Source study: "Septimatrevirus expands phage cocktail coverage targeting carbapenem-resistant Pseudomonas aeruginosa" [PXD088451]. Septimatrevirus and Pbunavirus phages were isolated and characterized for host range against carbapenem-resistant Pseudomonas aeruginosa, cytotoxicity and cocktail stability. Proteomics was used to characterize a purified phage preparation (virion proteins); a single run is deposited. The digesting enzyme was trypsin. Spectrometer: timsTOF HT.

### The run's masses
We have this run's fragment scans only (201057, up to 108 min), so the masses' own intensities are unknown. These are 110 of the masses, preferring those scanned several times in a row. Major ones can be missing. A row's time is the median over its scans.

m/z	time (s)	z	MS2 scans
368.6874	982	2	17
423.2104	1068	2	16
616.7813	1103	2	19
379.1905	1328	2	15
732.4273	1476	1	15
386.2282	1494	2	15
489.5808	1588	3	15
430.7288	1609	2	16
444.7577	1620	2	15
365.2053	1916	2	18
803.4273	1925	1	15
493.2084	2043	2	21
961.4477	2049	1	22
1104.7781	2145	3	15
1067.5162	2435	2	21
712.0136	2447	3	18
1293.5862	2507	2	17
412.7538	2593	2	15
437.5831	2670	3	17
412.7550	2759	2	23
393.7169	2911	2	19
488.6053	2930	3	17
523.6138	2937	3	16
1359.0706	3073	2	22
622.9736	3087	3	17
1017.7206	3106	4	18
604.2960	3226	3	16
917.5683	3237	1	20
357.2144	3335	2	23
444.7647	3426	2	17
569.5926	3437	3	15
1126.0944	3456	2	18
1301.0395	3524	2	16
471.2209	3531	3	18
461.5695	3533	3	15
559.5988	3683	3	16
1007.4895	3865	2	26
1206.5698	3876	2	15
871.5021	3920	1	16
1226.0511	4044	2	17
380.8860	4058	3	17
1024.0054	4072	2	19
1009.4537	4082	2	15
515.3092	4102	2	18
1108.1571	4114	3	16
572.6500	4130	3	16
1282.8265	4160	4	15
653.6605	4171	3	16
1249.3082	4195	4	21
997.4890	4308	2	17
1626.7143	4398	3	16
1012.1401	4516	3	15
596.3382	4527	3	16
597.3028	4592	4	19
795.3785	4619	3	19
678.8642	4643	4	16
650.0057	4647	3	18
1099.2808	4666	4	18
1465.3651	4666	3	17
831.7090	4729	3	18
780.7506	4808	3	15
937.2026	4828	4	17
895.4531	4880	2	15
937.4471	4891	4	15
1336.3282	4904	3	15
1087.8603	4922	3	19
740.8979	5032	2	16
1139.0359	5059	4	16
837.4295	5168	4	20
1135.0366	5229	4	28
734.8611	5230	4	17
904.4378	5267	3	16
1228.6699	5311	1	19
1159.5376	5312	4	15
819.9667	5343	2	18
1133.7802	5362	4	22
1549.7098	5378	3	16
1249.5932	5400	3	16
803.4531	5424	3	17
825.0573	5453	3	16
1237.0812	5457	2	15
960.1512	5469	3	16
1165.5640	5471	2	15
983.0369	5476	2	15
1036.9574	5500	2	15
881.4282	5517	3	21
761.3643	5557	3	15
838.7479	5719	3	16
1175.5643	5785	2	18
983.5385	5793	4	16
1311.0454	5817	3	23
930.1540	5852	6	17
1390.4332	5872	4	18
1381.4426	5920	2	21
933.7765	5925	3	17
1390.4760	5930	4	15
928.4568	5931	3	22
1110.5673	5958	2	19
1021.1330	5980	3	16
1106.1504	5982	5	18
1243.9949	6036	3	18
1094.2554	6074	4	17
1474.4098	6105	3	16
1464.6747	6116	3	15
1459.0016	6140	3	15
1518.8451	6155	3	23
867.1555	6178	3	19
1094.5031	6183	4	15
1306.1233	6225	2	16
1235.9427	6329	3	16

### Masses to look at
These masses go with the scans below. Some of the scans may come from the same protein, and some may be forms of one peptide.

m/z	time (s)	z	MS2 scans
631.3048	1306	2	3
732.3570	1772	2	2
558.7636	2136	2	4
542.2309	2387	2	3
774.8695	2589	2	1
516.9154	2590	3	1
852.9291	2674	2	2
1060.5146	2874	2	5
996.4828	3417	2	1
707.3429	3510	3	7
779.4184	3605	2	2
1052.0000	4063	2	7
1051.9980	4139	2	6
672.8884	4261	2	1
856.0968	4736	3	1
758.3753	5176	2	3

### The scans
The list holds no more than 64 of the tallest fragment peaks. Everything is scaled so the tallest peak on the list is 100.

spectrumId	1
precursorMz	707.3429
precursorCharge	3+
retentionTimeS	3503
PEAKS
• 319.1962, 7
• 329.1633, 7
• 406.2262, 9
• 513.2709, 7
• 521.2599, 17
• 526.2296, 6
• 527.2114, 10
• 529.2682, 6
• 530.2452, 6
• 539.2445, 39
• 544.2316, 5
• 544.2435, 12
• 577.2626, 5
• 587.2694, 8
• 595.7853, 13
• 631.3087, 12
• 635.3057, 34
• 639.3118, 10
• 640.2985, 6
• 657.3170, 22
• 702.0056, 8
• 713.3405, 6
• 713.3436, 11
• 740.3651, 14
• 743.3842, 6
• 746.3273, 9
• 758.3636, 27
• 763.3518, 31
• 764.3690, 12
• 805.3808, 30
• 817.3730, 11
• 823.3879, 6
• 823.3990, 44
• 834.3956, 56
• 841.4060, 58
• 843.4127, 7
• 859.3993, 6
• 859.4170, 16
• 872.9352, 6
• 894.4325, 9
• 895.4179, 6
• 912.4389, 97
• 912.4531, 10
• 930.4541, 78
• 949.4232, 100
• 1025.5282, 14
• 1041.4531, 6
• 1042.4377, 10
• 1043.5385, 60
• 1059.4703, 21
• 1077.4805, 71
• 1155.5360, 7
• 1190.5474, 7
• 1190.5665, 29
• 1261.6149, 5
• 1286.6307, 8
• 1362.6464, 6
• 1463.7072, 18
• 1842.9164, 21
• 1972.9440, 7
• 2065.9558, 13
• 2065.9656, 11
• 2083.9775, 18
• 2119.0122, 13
Rank 1: QTADQLTTAIQDAQNDSATK, probability 99%
From: Internal (Core) protein (A0A6M4B765, Pseudomonas phage Epa15)
Marked peaks: 319.1962 y3, 406.2262 y4, 521.2599 y5, 526.2296 b5-H2O, 527.2114 b5-NH3, 530.2452 y10-H2O++, 539.2445 y10++, 544.2316 b5, 587.2694 y11-NH3++, 595.7853 y11++, 631.3087 y12++, 635.3057 y6, 639.3118 b6-H2O, 640.2985 b6-NH3, 657.3170 b6, 740.3651 b7-H2O, 746.3273 y7-NH3, 758.3636 b7, 763.3518 y7, 817.3730 y8-NH3, 834.3956 y8, 841.4060 b8-H2O, 859.4170 b8, 912.4389 b9-H2O, 930.4541 b9, 949.4232 y9, 1025.5282 b10-H2O, 1043.5385 b10, 1059.4703 y10-H2O, 1077.4805 y10, 1190.5665 y11, 1261.6149 y12, 1286.6307 b12, 1362.6464 y13, 1463.7072 y14

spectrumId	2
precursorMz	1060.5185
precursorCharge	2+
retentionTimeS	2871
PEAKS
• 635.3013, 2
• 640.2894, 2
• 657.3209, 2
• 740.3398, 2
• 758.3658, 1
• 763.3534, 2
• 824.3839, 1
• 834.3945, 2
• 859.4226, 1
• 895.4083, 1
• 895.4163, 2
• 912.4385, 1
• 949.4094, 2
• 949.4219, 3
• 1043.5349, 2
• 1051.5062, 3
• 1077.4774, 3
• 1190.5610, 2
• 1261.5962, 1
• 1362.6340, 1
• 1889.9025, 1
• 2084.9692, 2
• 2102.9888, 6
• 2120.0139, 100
The same neutral mass as scan 1, in a different charge state, but 11 min earlier. Recurring here: scan 1's y6, y7, y8, y9, y10, y11, y12 and y13.
Rank 1: QTADQLTTAIQDAQNDSATK, probability 90%
From: Internal (Core) protein (A0A6M4B765, Pseudomonas phage Epa15)
Marked peaks: 635.3013 y6, 640.2894 b6-NH3, 657.3209 b6, 758.3658 b7, 763.3534 y7, 834.3945 y8, 859.4226 b8, 912.4385 b9-H2O, 949.4219 y9, 1043.5349 b10, 1051.5062 precursor-H2O++, 1077.4774 y10, 1190.5610 y11, 1261.5962 y12, 1362.6340 y13, 2120.0139 precursor

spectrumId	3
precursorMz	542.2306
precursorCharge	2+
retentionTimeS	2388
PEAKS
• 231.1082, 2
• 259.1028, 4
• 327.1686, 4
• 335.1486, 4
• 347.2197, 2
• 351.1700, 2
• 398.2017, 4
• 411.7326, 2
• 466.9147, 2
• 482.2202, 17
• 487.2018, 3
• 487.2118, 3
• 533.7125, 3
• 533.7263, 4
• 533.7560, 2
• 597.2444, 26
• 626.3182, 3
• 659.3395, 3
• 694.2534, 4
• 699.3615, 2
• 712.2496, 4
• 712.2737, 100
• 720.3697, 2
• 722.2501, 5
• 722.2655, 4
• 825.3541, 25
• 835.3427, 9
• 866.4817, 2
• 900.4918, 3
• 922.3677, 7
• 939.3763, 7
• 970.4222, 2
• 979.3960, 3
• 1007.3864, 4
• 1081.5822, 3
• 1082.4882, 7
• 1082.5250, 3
Rank 1: SGNIDDFC(+57.02)R, probability 99%
Marked peaks: 231.1082 a3, 259.1028 b3, 335.1486 y2, 482.2202 y3, 487.2118 b5, 533.7125 precursor-NH3++, 597.2444 y4, 694.2534 y5-H2O, 712.2737 y5, 825.3541 y6, 922.3677 y7-NH3, 979.3960 y8-NH3

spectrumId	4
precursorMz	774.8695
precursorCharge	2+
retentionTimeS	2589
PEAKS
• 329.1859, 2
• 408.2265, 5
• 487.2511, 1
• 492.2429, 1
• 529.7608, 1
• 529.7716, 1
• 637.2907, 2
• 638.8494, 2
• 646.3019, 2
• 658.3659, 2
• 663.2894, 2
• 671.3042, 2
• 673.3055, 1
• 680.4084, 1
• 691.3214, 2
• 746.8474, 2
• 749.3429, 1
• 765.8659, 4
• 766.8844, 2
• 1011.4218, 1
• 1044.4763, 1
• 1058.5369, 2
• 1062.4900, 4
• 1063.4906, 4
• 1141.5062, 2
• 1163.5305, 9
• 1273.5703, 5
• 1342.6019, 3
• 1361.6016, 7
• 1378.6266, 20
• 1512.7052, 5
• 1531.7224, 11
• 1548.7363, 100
Rank 1: GLSQTSDDSHLNFK, probability 90%
Marked peaks: 408.2265 y3, 487.2511 b5, 637.2907 y11-H2O++, 646.3019 y11++, 658.3659 y5, 671.3042 b7-H2O, 765.8659 precursor-H2O++, 1044.4763 y9-H2O, 1062.4900 y9, 1063.4906 y9 M+1, 1141.5062 b11, 1163.5305 y10, 1273.5703 y11-H2O, 1361.6016 y12-NH3, 1378.6266 y12, 1548.7363 precursor

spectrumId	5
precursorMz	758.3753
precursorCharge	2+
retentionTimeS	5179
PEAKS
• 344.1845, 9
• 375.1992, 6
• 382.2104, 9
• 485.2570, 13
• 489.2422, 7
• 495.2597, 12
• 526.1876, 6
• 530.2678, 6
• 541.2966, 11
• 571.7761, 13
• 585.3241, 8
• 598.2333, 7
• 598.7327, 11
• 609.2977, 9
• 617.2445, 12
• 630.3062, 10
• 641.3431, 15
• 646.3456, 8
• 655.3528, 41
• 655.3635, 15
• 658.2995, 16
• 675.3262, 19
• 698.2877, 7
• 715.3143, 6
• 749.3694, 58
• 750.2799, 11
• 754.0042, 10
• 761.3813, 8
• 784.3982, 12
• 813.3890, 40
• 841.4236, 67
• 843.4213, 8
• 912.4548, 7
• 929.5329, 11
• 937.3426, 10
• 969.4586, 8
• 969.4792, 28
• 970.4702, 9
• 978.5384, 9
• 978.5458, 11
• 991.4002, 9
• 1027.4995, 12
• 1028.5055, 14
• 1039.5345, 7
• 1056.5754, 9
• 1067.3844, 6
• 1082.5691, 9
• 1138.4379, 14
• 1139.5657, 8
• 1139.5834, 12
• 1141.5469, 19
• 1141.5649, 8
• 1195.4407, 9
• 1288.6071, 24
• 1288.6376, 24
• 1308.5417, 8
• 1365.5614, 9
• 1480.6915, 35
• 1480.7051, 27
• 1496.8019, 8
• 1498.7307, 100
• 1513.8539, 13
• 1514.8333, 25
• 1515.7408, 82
Rank 1: QVFNWGEGIFYR, probability 90% or QVFNWGEGLFYR, probability 10%
Mass alone cannot separate the I and L versions.
Marked peaks under the best match: 375.1992 b3, 485.2570 y3, 489.2422 b4, 655.3528 y5, 658.2995 b5-NH3, 675.3262 b5, 715.3143 b6-NH3, 749.3694 precursor-H2O++, 784.3982 y6, 841.4236 y7, 1027.4995 y8, 1028.5055 y8 M+1, 1141.5469 y9, 1288.6071 y10, 1515.7408 precursor

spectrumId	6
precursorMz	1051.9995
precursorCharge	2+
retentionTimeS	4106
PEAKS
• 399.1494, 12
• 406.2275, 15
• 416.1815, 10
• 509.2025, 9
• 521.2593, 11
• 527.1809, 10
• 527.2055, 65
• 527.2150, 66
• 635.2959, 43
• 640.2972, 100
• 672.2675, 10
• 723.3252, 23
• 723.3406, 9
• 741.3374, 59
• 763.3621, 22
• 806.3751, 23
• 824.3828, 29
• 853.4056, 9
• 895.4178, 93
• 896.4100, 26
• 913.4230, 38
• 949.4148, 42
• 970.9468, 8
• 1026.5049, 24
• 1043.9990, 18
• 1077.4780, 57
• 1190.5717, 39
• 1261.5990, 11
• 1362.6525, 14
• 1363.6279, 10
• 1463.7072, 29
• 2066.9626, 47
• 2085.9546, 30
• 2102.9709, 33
Relative to scan 1, the neutral mass is about 17.02 Da lighter. Recurring here: scan 1's y6, y7, y9, y10, y11, y12, y13 and y14. Shifted by that mass: that scan's b5 to 527.2055, b6 to 640.2972, b7 to 741.3374, b9 to 913.4230, b10 to 1026.5049.
Rank 1: (-17.03)-QTADQLTTAIQDAQNDSATK, probability 99%
From: Internal (Core) protein (A0A6M4B765, Pseudomonas phage Epa15)
Marked peaks: 399.1494 b4, 406.2275 y4, 509.2025 b5-H2O, 521.2593 y5, 527.2055 b5, 635.2959 y6, 640.2972 b6, 723.3252 b7-H2O, 723.3406 y14-H2O++, 741.3374 b7, 763.3621 y7, 824.3828 b8-H2O, 895.4178 b9-H2O, 896.4100 b9-NH3, 913.4230 b9, 949.4148 y9, 1026.5049 b10, 1077.4780 y10, 1190.5717 y11, 1261.5990 y12, 1362.6525 y13, 1463.7072 y14, 2102.9709 precursor

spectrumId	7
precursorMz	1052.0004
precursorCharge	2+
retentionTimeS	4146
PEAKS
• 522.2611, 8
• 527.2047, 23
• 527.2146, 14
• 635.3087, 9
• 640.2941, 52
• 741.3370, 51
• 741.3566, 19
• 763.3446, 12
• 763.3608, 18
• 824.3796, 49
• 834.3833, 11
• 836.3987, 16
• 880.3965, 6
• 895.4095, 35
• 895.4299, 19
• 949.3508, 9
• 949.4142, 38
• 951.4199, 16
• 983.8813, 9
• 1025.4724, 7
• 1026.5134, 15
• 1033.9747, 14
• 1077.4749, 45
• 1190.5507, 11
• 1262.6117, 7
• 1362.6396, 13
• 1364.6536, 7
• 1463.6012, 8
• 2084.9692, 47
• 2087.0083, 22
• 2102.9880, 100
Same precursor as scan 6. Recurring here: scan 6's b7, b10, y6, y7, y9, y10, y11 and y13.
Rank 1: (-17.03)-QTADQLTTAIQDAQNDSATK, probability 90%
From: Internal (Core) protein (A0A6M4B765, Pseudomonas phage Epa15)
Marked peaks: 527.2047 b5, 635.3087 y6, 640.2941 b6, 741.3370 b7, 763.3608 y7, 824.3796 b8-H2O, 834.3833 y8, 895.4095 b9-H2O, 949.4142 y9, 1026.5134 b10, 1077.4749 y10, 1190.5507 y11, 1362.6396 y13

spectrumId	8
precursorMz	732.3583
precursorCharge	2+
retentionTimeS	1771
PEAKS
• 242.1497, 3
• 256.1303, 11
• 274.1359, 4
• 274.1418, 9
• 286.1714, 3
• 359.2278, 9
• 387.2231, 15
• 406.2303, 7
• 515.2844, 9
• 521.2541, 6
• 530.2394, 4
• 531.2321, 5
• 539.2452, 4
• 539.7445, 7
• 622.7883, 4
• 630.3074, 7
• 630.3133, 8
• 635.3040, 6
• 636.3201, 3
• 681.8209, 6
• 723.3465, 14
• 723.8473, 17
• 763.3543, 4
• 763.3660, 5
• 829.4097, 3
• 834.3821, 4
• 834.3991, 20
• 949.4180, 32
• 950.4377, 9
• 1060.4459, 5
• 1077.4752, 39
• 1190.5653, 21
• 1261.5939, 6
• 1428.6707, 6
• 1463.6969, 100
Compared with scan 1, this peptide measures about 656.30 Da lighter. The peaks in common include that scan's y6, y7, y8, y9, y10, y10++, y11 and y12. Moved by the same mass: that scan's b9 to 274.1418 (b3 here), b10 to 387.2231 (b4 here).
Rank 1: TTAIQDAQNDSATK, probability 99%
From: Internal (Core) protein (A0A6M4B765, Pseudomonas phage Epa15)
Marked peaks: 242.1497 internal IQ, 256.1303 b3-H2O, 274.1418 b3, 359.2278 a4, 387.2231 b4, 406.2303 y4, 515.2844 b5, 521.2541 y5, 530.2394 y10-H2O++, 539.2452 y10++, 622.7883 y12-NH3++, 630.3074 b6, 635.3040 y6, 681.8209 y13++, 723.3465 precursor-H2O++, 723.8473 precursor-NH3++, 763.3543 y7, 829.4097 b8, 834.3991 y8, 949.4180 y9, 1060.4459 y10-NH3, 1077.4752 y10, 1190.5653 y11, 1261.5939 y12, 1463.6969 precursor

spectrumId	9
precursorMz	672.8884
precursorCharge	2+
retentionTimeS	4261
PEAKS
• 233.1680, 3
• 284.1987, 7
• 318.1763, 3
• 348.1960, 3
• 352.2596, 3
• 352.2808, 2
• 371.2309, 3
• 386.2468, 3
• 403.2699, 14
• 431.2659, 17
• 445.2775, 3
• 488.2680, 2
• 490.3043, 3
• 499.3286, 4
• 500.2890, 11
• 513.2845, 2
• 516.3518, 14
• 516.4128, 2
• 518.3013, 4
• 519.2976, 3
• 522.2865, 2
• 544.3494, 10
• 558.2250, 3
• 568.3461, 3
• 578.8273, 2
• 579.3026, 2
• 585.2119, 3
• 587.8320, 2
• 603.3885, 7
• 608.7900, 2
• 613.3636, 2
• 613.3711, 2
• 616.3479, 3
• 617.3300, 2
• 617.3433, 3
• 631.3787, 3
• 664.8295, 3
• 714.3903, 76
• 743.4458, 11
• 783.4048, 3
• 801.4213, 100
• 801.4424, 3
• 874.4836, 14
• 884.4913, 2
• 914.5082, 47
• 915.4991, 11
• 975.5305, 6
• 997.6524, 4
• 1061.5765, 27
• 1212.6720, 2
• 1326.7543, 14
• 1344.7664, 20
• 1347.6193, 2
Rank 1: LGLFLSPSQQVR, probability 99%
Marked peaks: 284.1987 b3, 403.2699 a4, 431.2659 b4, 513.2845 y4-NH3, 516.3518 a5, 522.2865 y9-H2O++, 544.3494 b5, 578.8273 y10-H2O++, 587.8320 y10++, 603.3885 a6, 613.3711 b6-H2O, 616.3479 y11++, 617.3300 y5, 631.3787 b6, 714.3903 y6, 783.4048 y7-H2O, 801.4213 y7, 914.5082 y8, 1061.5765 y9, 1344.7664 precursor

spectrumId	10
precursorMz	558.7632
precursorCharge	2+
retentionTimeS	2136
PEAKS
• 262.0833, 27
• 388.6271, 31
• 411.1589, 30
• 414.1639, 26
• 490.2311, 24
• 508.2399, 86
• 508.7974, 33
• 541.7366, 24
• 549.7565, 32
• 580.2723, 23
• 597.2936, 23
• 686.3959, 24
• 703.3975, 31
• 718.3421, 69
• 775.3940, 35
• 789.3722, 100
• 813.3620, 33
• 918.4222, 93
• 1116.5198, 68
Rank 1: TPEADLADER, probability 99%
Marked peaks: 490.2311 y4, 508.2399 y9++, 549.7565 precursor-H2O++, 597.2936 internal PEADLA, 718.3421 y6, 789.3722 y7, 813.3620 b8, 918.4222 y8, 1116.5198 precursor

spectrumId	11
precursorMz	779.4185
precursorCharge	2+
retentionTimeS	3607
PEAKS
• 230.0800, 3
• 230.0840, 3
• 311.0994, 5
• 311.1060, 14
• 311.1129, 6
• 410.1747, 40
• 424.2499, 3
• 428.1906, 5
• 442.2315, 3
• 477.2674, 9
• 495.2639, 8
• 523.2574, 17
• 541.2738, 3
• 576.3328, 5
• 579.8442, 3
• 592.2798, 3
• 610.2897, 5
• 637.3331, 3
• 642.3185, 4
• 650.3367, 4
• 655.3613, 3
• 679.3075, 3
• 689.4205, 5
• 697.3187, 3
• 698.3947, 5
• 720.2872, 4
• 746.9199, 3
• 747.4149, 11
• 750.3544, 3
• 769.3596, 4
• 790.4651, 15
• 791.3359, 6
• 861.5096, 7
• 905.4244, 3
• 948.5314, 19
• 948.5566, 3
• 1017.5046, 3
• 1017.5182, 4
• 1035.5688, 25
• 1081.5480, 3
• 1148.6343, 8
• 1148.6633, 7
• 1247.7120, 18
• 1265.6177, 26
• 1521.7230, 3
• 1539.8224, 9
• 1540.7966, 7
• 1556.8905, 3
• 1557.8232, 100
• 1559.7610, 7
Rank 1: YM(+15.99)VISSATIVTASAK, probability 99%
Marked peaks: 311.1060 b2, 410.1747 b3, 477.2674 y5, 495.2639 a4, 523.2574 b4, 576.3328 y6, 592.2798 b5-H2O, 610.2897 b5, 679.3075 b6-H2O, 689.4205 y7, 697.3187 b6, 747.4149 precursor-CH4SO++, 750.3544 b7-H2O, 790.4651 y8, 861.5096 y9, 948.5314 y10, 1035.5688 y11, 1081.5480 b10, 1148.6633 y12, 1247.7120 y13, 1557.8232 precursor

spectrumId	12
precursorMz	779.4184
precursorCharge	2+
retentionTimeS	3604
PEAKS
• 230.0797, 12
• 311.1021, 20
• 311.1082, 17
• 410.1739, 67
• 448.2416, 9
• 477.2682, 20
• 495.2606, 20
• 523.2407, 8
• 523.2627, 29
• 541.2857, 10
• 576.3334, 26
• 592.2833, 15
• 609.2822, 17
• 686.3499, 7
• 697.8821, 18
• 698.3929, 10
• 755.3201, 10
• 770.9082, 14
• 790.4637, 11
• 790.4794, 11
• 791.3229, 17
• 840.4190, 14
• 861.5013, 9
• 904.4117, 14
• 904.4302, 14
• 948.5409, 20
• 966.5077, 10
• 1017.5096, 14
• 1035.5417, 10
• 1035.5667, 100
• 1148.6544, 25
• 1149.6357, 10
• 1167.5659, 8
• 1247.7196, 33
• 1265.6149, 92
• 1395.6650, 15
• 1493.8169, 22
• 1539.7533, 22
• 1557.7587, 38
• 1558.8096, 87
The same precursor as scan 11 and at about the same time. Shared peaks include scan 11's y5, y6, y8, y9, y10, y11, y12 and y13.
Rank 1: YM(+15.99)VISSATIVTASAK, probability 99%
Marked peaks: 311.1082 b2, 410.1739 b3, 477.2682 y5, 495.2606 a4, 523.2627 b4, 576.3334 y6, 592.2833 b5-H2O, 697.8821 y14++, 770.9082 precursor-NH3++, 790.4637 y8, 861.5013 y9, 948.5409 y10, 1035.5667 y11, 1148.6544 y12, 1247.7196 y13

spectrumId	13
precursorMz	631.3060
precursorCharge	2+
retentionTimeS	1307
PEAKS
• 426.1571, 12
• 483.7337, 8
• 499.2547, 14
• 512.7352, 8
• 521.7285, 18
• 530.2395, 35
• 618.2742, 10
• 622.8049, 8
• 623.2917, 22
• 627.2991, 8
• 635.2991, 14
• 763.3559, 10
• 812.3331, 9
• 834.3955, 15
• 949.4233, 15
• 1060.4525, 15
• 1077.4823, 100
Compared with scan 8, the neutral mass is about 202.10 Da lighter. Recurring here: scan 8's y6, y7, y8, y9 and y10.
Rank 1: AIQDAQNDSATK, probability 90%
From: Internal (Core) protein (A0A6M4B765, Pseudomonas phage Epa15)
Marked peaks: 499.2547 b5, 530.2395 y10-H2O++, 618.2742 y6-NH3, 635.2991 y6, 763.3559 y7, 834.3955 y8, 949.4233 y9, 1060.4525 y10-NH3, 1077.4823 y10

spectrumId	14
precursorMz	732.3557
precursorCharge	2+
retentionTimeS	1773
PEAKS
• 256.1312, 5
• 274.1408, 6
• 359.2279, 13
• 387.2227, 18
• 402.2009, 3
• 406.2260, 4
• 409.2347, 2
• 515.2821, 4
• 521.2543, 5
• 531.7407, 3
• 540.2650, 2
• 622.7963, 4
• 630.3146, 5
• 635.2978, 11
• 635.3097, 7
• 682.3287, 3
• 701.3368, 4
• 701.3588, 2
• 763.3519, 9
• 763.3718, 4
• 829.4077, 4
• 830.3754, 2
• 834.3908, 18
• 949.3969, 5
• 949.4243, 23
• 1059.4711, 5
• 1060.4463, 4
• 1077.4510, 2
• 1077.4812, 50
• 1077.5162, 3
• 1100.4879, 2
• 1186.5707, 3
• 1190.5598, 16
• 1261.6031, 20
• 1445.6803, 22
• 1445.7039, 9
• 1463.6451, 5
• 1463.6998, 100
Same precursor as scan 8 and at about the same time. Shared peaks include scan 8's y5, y6, y7, y8, y9, y10, y11 and y12.
Rank 1: TTAIQDAQNDSATK, probability 99%
From: Internal (Core) protein (A0A6M4B765, Pseudomonas phage Epa15)
Marked peaks: 256.1312 b3-H2O, 274.1408 b3, 359.2279 a4, 387.2227 b4, 406.2260 y4, 515.2821 b5, 521.2543 y5, 622.7963 y12-NH3++, 630.3146 b6, 635.2978 y6, 701.3368 b7, 763.3519 y7, 829.4077 b8, 834.3908 y8, 949.4243 y9, 1059.4711 y10-H2O, 1060.4463 y10-NH3, 1077.4812 y10, 1190.5598 y11, 1261.6031 y12, 1463.6998 precursor

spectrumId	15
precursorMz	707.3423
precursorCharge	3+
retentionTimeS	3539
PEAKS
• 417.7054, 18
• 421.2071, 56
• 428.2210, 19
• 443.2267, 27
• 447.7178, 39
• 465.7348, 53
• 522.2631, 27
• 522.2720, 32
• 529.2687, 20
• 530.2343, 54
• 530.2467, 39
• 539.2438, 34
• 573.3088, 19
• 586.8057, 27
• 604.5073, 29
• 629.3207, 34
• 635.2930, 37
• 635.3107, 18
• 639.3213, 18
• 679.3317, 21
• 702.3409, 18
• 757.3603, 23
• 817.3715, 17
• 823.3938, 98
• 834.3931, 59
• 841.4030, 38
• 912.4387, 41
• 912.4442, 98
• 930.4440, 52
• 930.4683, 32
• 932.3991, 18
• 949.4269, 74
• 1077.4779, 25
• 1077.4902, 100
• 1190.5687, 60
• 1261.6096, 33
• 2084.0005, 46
Same precursor as scan 1. Recurring here: that scan's b9, y6, y8, y9, y10, y10++, y11 and y12.
Rank 1: QTADQLTTAIQDAQNDSATK, probability 90%
From: Internal (Core) protein (A0A6M4B765, Pseudomonas phage Epa15)
Marked peaks: 417.7054 y8++, 530.2343 y10-H2O++, 539.2438 y10++, 635.2930 y6, 639.3213 b6-H2O, 817.3715 y8-NH3, 834.3931 y8, 841.4030 b8-H2O, 912.4442 b9-H2O, 930.4440 b9, 932.3991 y9-NH3, 949.4269 y9, 1077.4779 y10, 1190.5687 y11, 1261.6096 y12

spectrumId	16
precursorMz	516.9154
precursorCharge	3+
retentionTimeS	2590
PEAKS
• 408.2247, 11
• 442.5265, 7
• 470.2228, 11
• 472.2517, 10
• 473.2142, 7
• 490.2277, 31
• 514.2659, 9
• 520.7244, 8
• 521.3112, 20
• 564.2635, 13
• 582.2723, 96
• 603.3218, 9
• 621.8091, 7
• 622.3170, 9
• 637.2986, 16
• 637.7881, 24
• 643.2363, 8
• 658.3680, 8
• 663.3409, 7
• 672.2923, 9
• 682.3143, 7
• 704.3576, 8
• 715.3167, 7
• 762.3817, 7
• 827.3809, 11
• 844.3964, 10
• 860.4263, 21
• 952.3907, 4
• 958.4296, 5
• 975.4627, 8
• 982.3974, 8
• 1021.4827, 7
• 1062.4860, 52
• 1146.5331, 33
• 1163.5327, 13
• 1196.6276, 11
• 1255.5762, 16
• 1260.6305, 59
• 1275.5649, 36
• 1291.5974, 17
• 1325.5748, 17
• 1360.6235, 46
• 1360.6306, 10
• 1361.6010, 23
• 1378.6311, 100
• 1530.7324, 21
Same neutral mass as scan 4, at another charge and at about the same time. The peaks in common include that scan's y3, y5, y9, y10 and y12.
Rank 1: GLSQTSDDSHLNFK, probability 99%
Marked peaks: 408.2247 y3, 470.2228 b5-NH3, 521.3112 y4, 582.2723 y10++, 637.2986 y11-H2O++, 637.7881 y11-NH3++, 658.3680 y5, 672.2923 b7-NH3, 860.4263 y7, 958.4296 y8-NH3, 975.4627 y8, 1062.4860 y9, 1163.5327 y10, 1255.5762 b12, 1291.5974 y11, 1360.6235 y12-H2O, 1361.6010 y12-NH3, 1378.6311 y12

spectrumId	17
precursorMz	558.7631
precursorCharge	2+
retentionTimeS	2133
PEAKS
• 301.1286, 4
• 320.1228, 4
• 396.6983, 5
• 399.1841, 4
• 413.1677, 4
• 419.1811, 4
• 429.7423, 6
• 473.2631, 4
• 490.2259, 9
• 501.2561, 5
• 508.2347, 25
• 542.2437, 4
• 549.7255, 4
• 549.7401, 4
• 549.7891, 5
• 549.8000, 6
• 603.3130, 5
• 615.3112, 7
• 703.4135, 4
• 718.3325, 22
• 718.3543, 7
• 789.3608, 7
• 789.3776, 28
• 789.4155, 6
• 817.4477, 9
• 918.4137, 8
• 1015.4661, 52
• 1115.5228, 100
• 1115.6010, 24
The same precursor as scan 10 and at about the same time. Recurring here: scan 10's y4, y6, y7, y8 and y9++.
Rank 1: TPEADLADER, probability 99%
Marked peaks: 399.1841 b4, 413.1677 internal PEAD, 419.1811 y3, 490.2259 y4, 508.2347 y9++, 603.3130 y5, 718.3325 y6, 789.3776 y7, 918.4137 y8, 1015.4661 y9

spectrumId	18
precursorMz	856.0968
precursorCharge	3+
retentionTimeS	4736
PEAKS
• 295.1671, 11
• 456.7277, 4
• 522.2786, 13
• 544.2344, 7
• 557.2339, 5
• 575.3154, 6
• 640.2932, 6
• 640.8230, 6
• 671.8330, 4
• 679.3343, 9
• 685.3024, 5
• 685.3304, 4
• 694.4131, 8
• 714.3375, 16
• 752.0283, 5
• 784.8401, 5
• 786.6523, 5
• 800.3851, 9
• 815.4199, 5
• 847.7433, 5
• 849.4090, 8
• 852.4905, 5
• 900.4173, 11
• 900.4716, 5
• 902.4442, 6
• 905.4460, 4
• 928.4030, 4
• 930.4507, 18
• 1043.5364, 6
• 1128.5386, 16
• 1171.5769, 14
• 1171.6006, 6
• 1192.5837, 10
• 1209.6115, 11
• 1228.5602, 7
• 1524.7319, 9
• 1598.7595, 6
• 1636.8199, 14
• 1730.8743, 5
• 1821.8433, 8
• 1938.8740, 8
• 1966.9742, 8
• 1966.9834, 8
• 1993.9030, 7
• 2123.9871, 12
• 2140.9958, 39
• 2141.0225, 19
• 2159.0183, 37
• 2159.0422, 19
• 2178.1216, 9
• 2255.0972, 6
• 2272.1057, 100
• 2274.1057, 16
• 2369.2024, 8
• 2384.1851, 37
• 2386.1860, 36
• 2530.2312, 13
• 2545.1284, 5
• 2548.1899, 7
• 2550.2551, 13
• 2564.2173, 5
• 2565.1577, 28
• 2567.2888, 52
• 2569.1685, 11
Rank 1: QTADQLTTAIQDAQNDSATK(+57.02)ILY, probability 35%
From: Internal (Core) protein (A0A6M4B765, Pseudomonas phage Epa15), if the peptide is right
Marked peaks: 295.1671 y2, 544.2344 b5, 640.2932 b6-NH3, 640.8230 y11++, 694.4131 y5, 852.4905 y7, 930.4507 b9, 1043.5364 b10, 1171.6006 b11, 1192.5837 y10-NH3, 1209.6115 y10, 1636.8199 y14, 2141.0225 b20-H2O, 2159.0183 b20, 2255.0972 b21-NH3, 2272.1057 b21

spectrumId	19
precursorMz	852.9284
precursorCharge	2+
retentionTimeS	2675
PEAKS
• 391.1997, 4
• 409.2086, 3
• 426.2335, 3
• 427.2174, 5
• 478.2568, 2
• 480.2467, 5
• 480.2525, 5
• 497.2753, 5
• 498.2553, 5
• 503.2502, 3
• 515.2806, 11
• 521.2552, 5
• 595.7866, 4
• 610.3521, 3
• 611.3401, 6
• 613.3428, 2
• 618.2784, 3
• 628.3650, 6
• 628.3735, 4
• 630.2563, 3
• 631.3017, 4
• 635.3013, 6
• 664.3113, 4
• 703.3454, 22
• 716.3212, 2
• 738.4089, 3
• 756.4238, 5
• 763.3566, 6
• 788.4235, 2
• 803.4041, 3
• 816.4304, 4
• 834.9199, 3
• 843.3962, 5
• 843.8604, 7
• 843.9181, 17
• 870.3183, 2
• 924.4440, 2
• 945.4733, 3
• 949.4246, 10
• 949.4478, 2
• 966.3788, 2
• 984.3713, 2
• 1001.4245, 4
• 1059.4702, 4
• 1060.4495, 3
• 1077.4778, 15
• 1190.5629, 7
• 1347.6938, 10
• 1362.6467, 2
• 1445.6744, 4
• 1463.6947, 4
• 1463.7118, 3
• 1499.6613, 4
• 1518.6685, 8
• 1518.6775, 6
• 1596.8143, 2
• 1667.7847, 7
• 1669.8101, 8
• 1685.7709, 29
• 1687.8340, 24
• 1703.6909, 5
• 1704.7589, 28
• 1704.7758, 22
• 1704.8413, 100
Against scan 8, the neutral mass is about 241.14 Da heavier. Recurring here: that scan's y5, y6, y7, y9, y10 and y11. Shifted by that mass: that scan's b3 to 515.2806 (b5 here), b4 to 628.3650 (b6 here), b5 to 756.4238 (b7 here).
Rank 1: QLTTAIQDAQNDSATK, probability 99%
From: Internal (Core) protein (A0A6M4B765, Pseudomonas phage Epa15)
Marked peaks: 426.2335 b4-H2O, 427.2174 b4-NH3, 497.2753 b5-H2O, 498.2553 b5-NH3, 503.2502 y5-H2O, 515.2806 b5, 521.2552 y5, 595.7866 y11++, 610.3521 b6-H2O, 611.3401 b6-NH3, 628.3650 b6, 631.3017 y12++, 635.3013 y6, 738.4089 b7-H2O, 756.4238 b7, 763.3566 y7, 843.9181 precursor-H2O++, 949.4246 y9, 1059.4702 y10-H2O, 1060.4495 y10-NH3, 1077.4778 y10, 1190.5629 y11, 1362.6467 y13, 1445.6744 y14-H2O, 1463.6947 y14, 1704.8413 precursor

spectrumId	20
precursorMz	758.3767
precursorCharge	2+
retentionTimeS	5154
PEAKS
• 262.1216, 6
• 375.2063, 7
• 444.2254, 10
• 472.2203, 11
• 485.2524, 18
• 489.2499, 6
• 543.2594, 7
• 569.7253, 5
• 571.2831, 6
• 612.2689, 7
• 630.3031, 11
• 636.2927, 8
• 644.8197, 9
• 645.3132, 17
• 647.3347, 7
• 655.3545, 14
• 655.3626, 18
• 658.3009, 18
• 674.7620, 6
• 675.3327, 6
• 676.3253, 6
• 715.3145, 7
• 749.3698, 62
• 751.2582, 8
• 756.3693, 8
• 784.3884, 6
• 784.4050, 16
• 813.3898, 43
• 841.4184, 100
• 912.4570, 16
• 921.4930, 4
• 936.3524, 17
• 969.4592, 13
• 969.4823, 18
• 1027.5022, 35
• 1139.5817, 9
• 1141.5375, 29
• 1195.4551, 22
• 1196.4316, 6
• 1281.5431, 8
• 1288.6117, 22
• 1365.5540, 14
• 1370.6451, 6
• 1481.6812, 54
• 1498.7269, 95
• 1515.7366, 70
The same precursor as scan 5 and at about the same time. Recurring here: that scan's b5, y3, y5, y6, y7, y8, y9 and y10.
Rank 1: QVFNWGEGIFYR, probability 90% or QVFNWGEGLFYR, probability 10%
Mass alone cannot separate the I and L versions.
Marked peaks under the best match: 262.1216 internal FN, 375.2063 b3, 472.2203 b4-NH3, 485.2524 y3, 489.2499 b4, 571.2831 y9++, 636.2927 y10-NH3++, 644.8197 y10++, 647.3347 a5, 655.3545 y5, 658.3009 b5-NH3, 675.3327 b5, 715.3145 b6-NH3, 749.3698 precursor-H2O++, 784.4050 y6, 841.4184 y7, 1027.5022 y8, 1141.5375 y9, 1288.6117 y10, 1370.6451 y11-NH3, 1515.7366 precursor

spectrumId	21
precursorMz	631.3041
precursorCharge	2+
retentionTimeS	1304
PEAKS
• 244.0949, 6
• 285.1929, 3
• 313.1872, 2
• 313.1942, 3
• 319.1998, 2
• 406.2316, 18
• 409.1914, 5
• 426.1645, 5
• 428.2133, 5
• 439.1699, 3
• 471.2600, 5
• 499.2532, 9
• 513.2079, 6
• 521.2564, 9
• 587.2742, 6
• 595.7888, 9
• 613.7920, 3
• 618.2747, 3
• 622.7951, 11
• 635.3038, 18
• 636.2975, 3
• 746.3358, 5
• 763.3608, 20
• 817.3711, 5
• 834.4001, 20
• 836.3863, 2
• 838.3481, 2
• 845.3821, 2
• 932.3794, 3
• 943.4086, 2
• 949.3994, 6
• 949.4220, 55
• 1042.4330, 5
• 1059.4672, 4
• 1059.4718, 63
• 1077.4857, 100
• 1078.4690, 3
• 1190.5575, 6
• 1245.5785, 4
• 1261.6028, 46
The same precursor as scan 13 and at about the same time. Shared peaks include that scan's b5, y6, y7, y8, y9 and y10.
Rank 1: AIQDAQNDSATK, probability 99%
From: Internal (Core) protein (A0A6M4B765, Pseudomonas phage Epa15)
Marked peaks: 244.0949 internal QD, 285.1929 a3, 313.1872 b3, 319.1998 y3, 406.2316 y4, 409.1914 y8-NH3++, 428.2133 b4, 471.2600 a5, 499.2532 b5, 521.2564 y5, 587.2742 y11-NH3++, 595.7888 y11++, 618.2747 y6-NH3, 622.7951 precursor-NH3++, 635.3038 y6, 746.3358 y7-NH3, 763.3608 y7, 817.3711 y8-NH3, 834.4001 y8, 943.4086 b9, 949.4220 y9, 1059.4718 y10-H2O, 1077.4857 y10, 1190.5575 y11, 1261.6028 precursor

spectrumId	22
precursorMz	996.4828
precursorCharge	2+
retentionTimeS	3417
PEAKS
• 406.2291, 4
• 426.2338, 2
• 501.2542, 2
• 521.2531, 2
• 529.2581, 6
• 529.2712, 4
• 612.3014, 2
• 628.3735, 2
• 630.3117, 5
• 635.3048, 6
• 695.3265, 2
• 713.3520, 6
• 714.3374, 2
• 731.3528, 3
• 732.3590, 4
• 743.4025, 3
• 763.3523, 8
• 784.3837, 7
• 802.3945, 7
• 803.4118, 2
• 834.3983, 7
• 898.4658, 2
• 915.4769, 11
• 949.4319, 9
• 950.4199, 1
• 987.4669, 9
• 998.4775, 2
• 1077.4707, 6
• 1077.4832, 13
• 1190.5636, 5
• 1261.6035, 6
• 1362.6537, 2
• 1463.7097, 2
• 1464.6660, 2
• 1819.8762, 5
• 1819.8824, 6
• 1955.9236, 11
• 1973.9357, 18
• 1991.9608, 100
Relative to scan 15, the neutral mass is about 128.05 Da lighter. Recurring here: scan 15's y6, y8, y9, y10, y11 and y12. Moved by the same mass: scan 15's b9 to 802.3945 (b8 here).
Rank 1: TADQLTTAIQDAQNDSATK, probability 99%
From: Internal (Core) protein (A0A6M4B765, Pseudomonas phage Epa15)
Marked peaks: 406.2291 y4, 521.2531 y5, 529.2581 b5, 612.3014 b6-H2O, 630.3117 b6, 635.3048 y6, 713.3520 b7-H2O, 714.3374 b7-NH3, 731.3528 b7, 732.3590 y14++, 763.3523 y7, 784.3837 b8-H2O, 802.3945 b8, 834.3983 y8, 898.4658 b9-NH3, 915.4769 b9, 949.4319 y9, 987.4669 precursor-H2O++, 1077.4832 y10, 1190.5636 y11, 1261.6035 y12, 1362.6537 y13, 1463.7097 y14, 1819.8762 y17, 1991.9608 precursor

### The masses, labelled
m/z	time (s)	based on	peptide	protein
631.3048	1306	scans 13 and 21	AIQDAQNDSATK	Internal (Core) protein (A0A6M4B765)
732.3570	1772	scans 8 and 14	TTAIQDAQNDSATK	Internal (Core) protein (A0A6M4B765)
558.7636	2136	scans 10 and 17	TPEADLADER	-
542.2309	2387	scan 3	SGNIDDFC(+57.02)R	-
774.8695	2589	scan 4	GLSQTSDDSHLNFK	-
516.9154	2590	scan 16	GLSQTSDDSHLNFK	-
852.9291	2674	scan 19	QLTTAIQDAQNDSATK	Internal (Core) protein (A0A6M4B765)
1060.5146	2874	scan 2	QTADQLTTAIQDAQNDSATK	Internal (Core) protein (A0A6M4B765)
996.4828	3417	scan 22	TADQLTTAIQDAQNDSATK	Internal (Core) protein (A0A6M4B765)
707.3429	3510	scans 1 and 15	QTADQLTTAIQDAQNDSATK	Internal (Core) protein (A0A6M4B765)
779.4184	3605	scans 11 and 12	YM(+15.99)VISSATIVTASAK	-
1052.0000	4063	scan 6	(-17.03)-QTADQLTTAIQDAQNDSATK	Internal (Core) protein (A0A6M4B765)
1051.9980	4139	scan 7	(-17.03)-QTADQLTTAIQDAQNDSATK	Internal (Core) protein (A0A6M4B765)
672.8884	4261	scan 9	LGLFLSPSQQVR	-
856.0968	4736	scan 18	QTADQLTTAIQDAQNDSATK(+57.02)ILY (only a guess)	Internal (Core) protein (A0A6M4B765), if the peptide is right
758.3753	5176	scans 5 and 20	QVFNWGEGIFYR	-

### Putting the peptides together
- Scans 1, 2, 6, 7, 8, 13, 14, 15, 19, 21 and 22: 5 peptides of Internal (Core) protein (A0A6M4B765, Pseudomonas phage Epa15). These scans cover residues 836-855 of its 858 residues. Scan 18 may belong here too.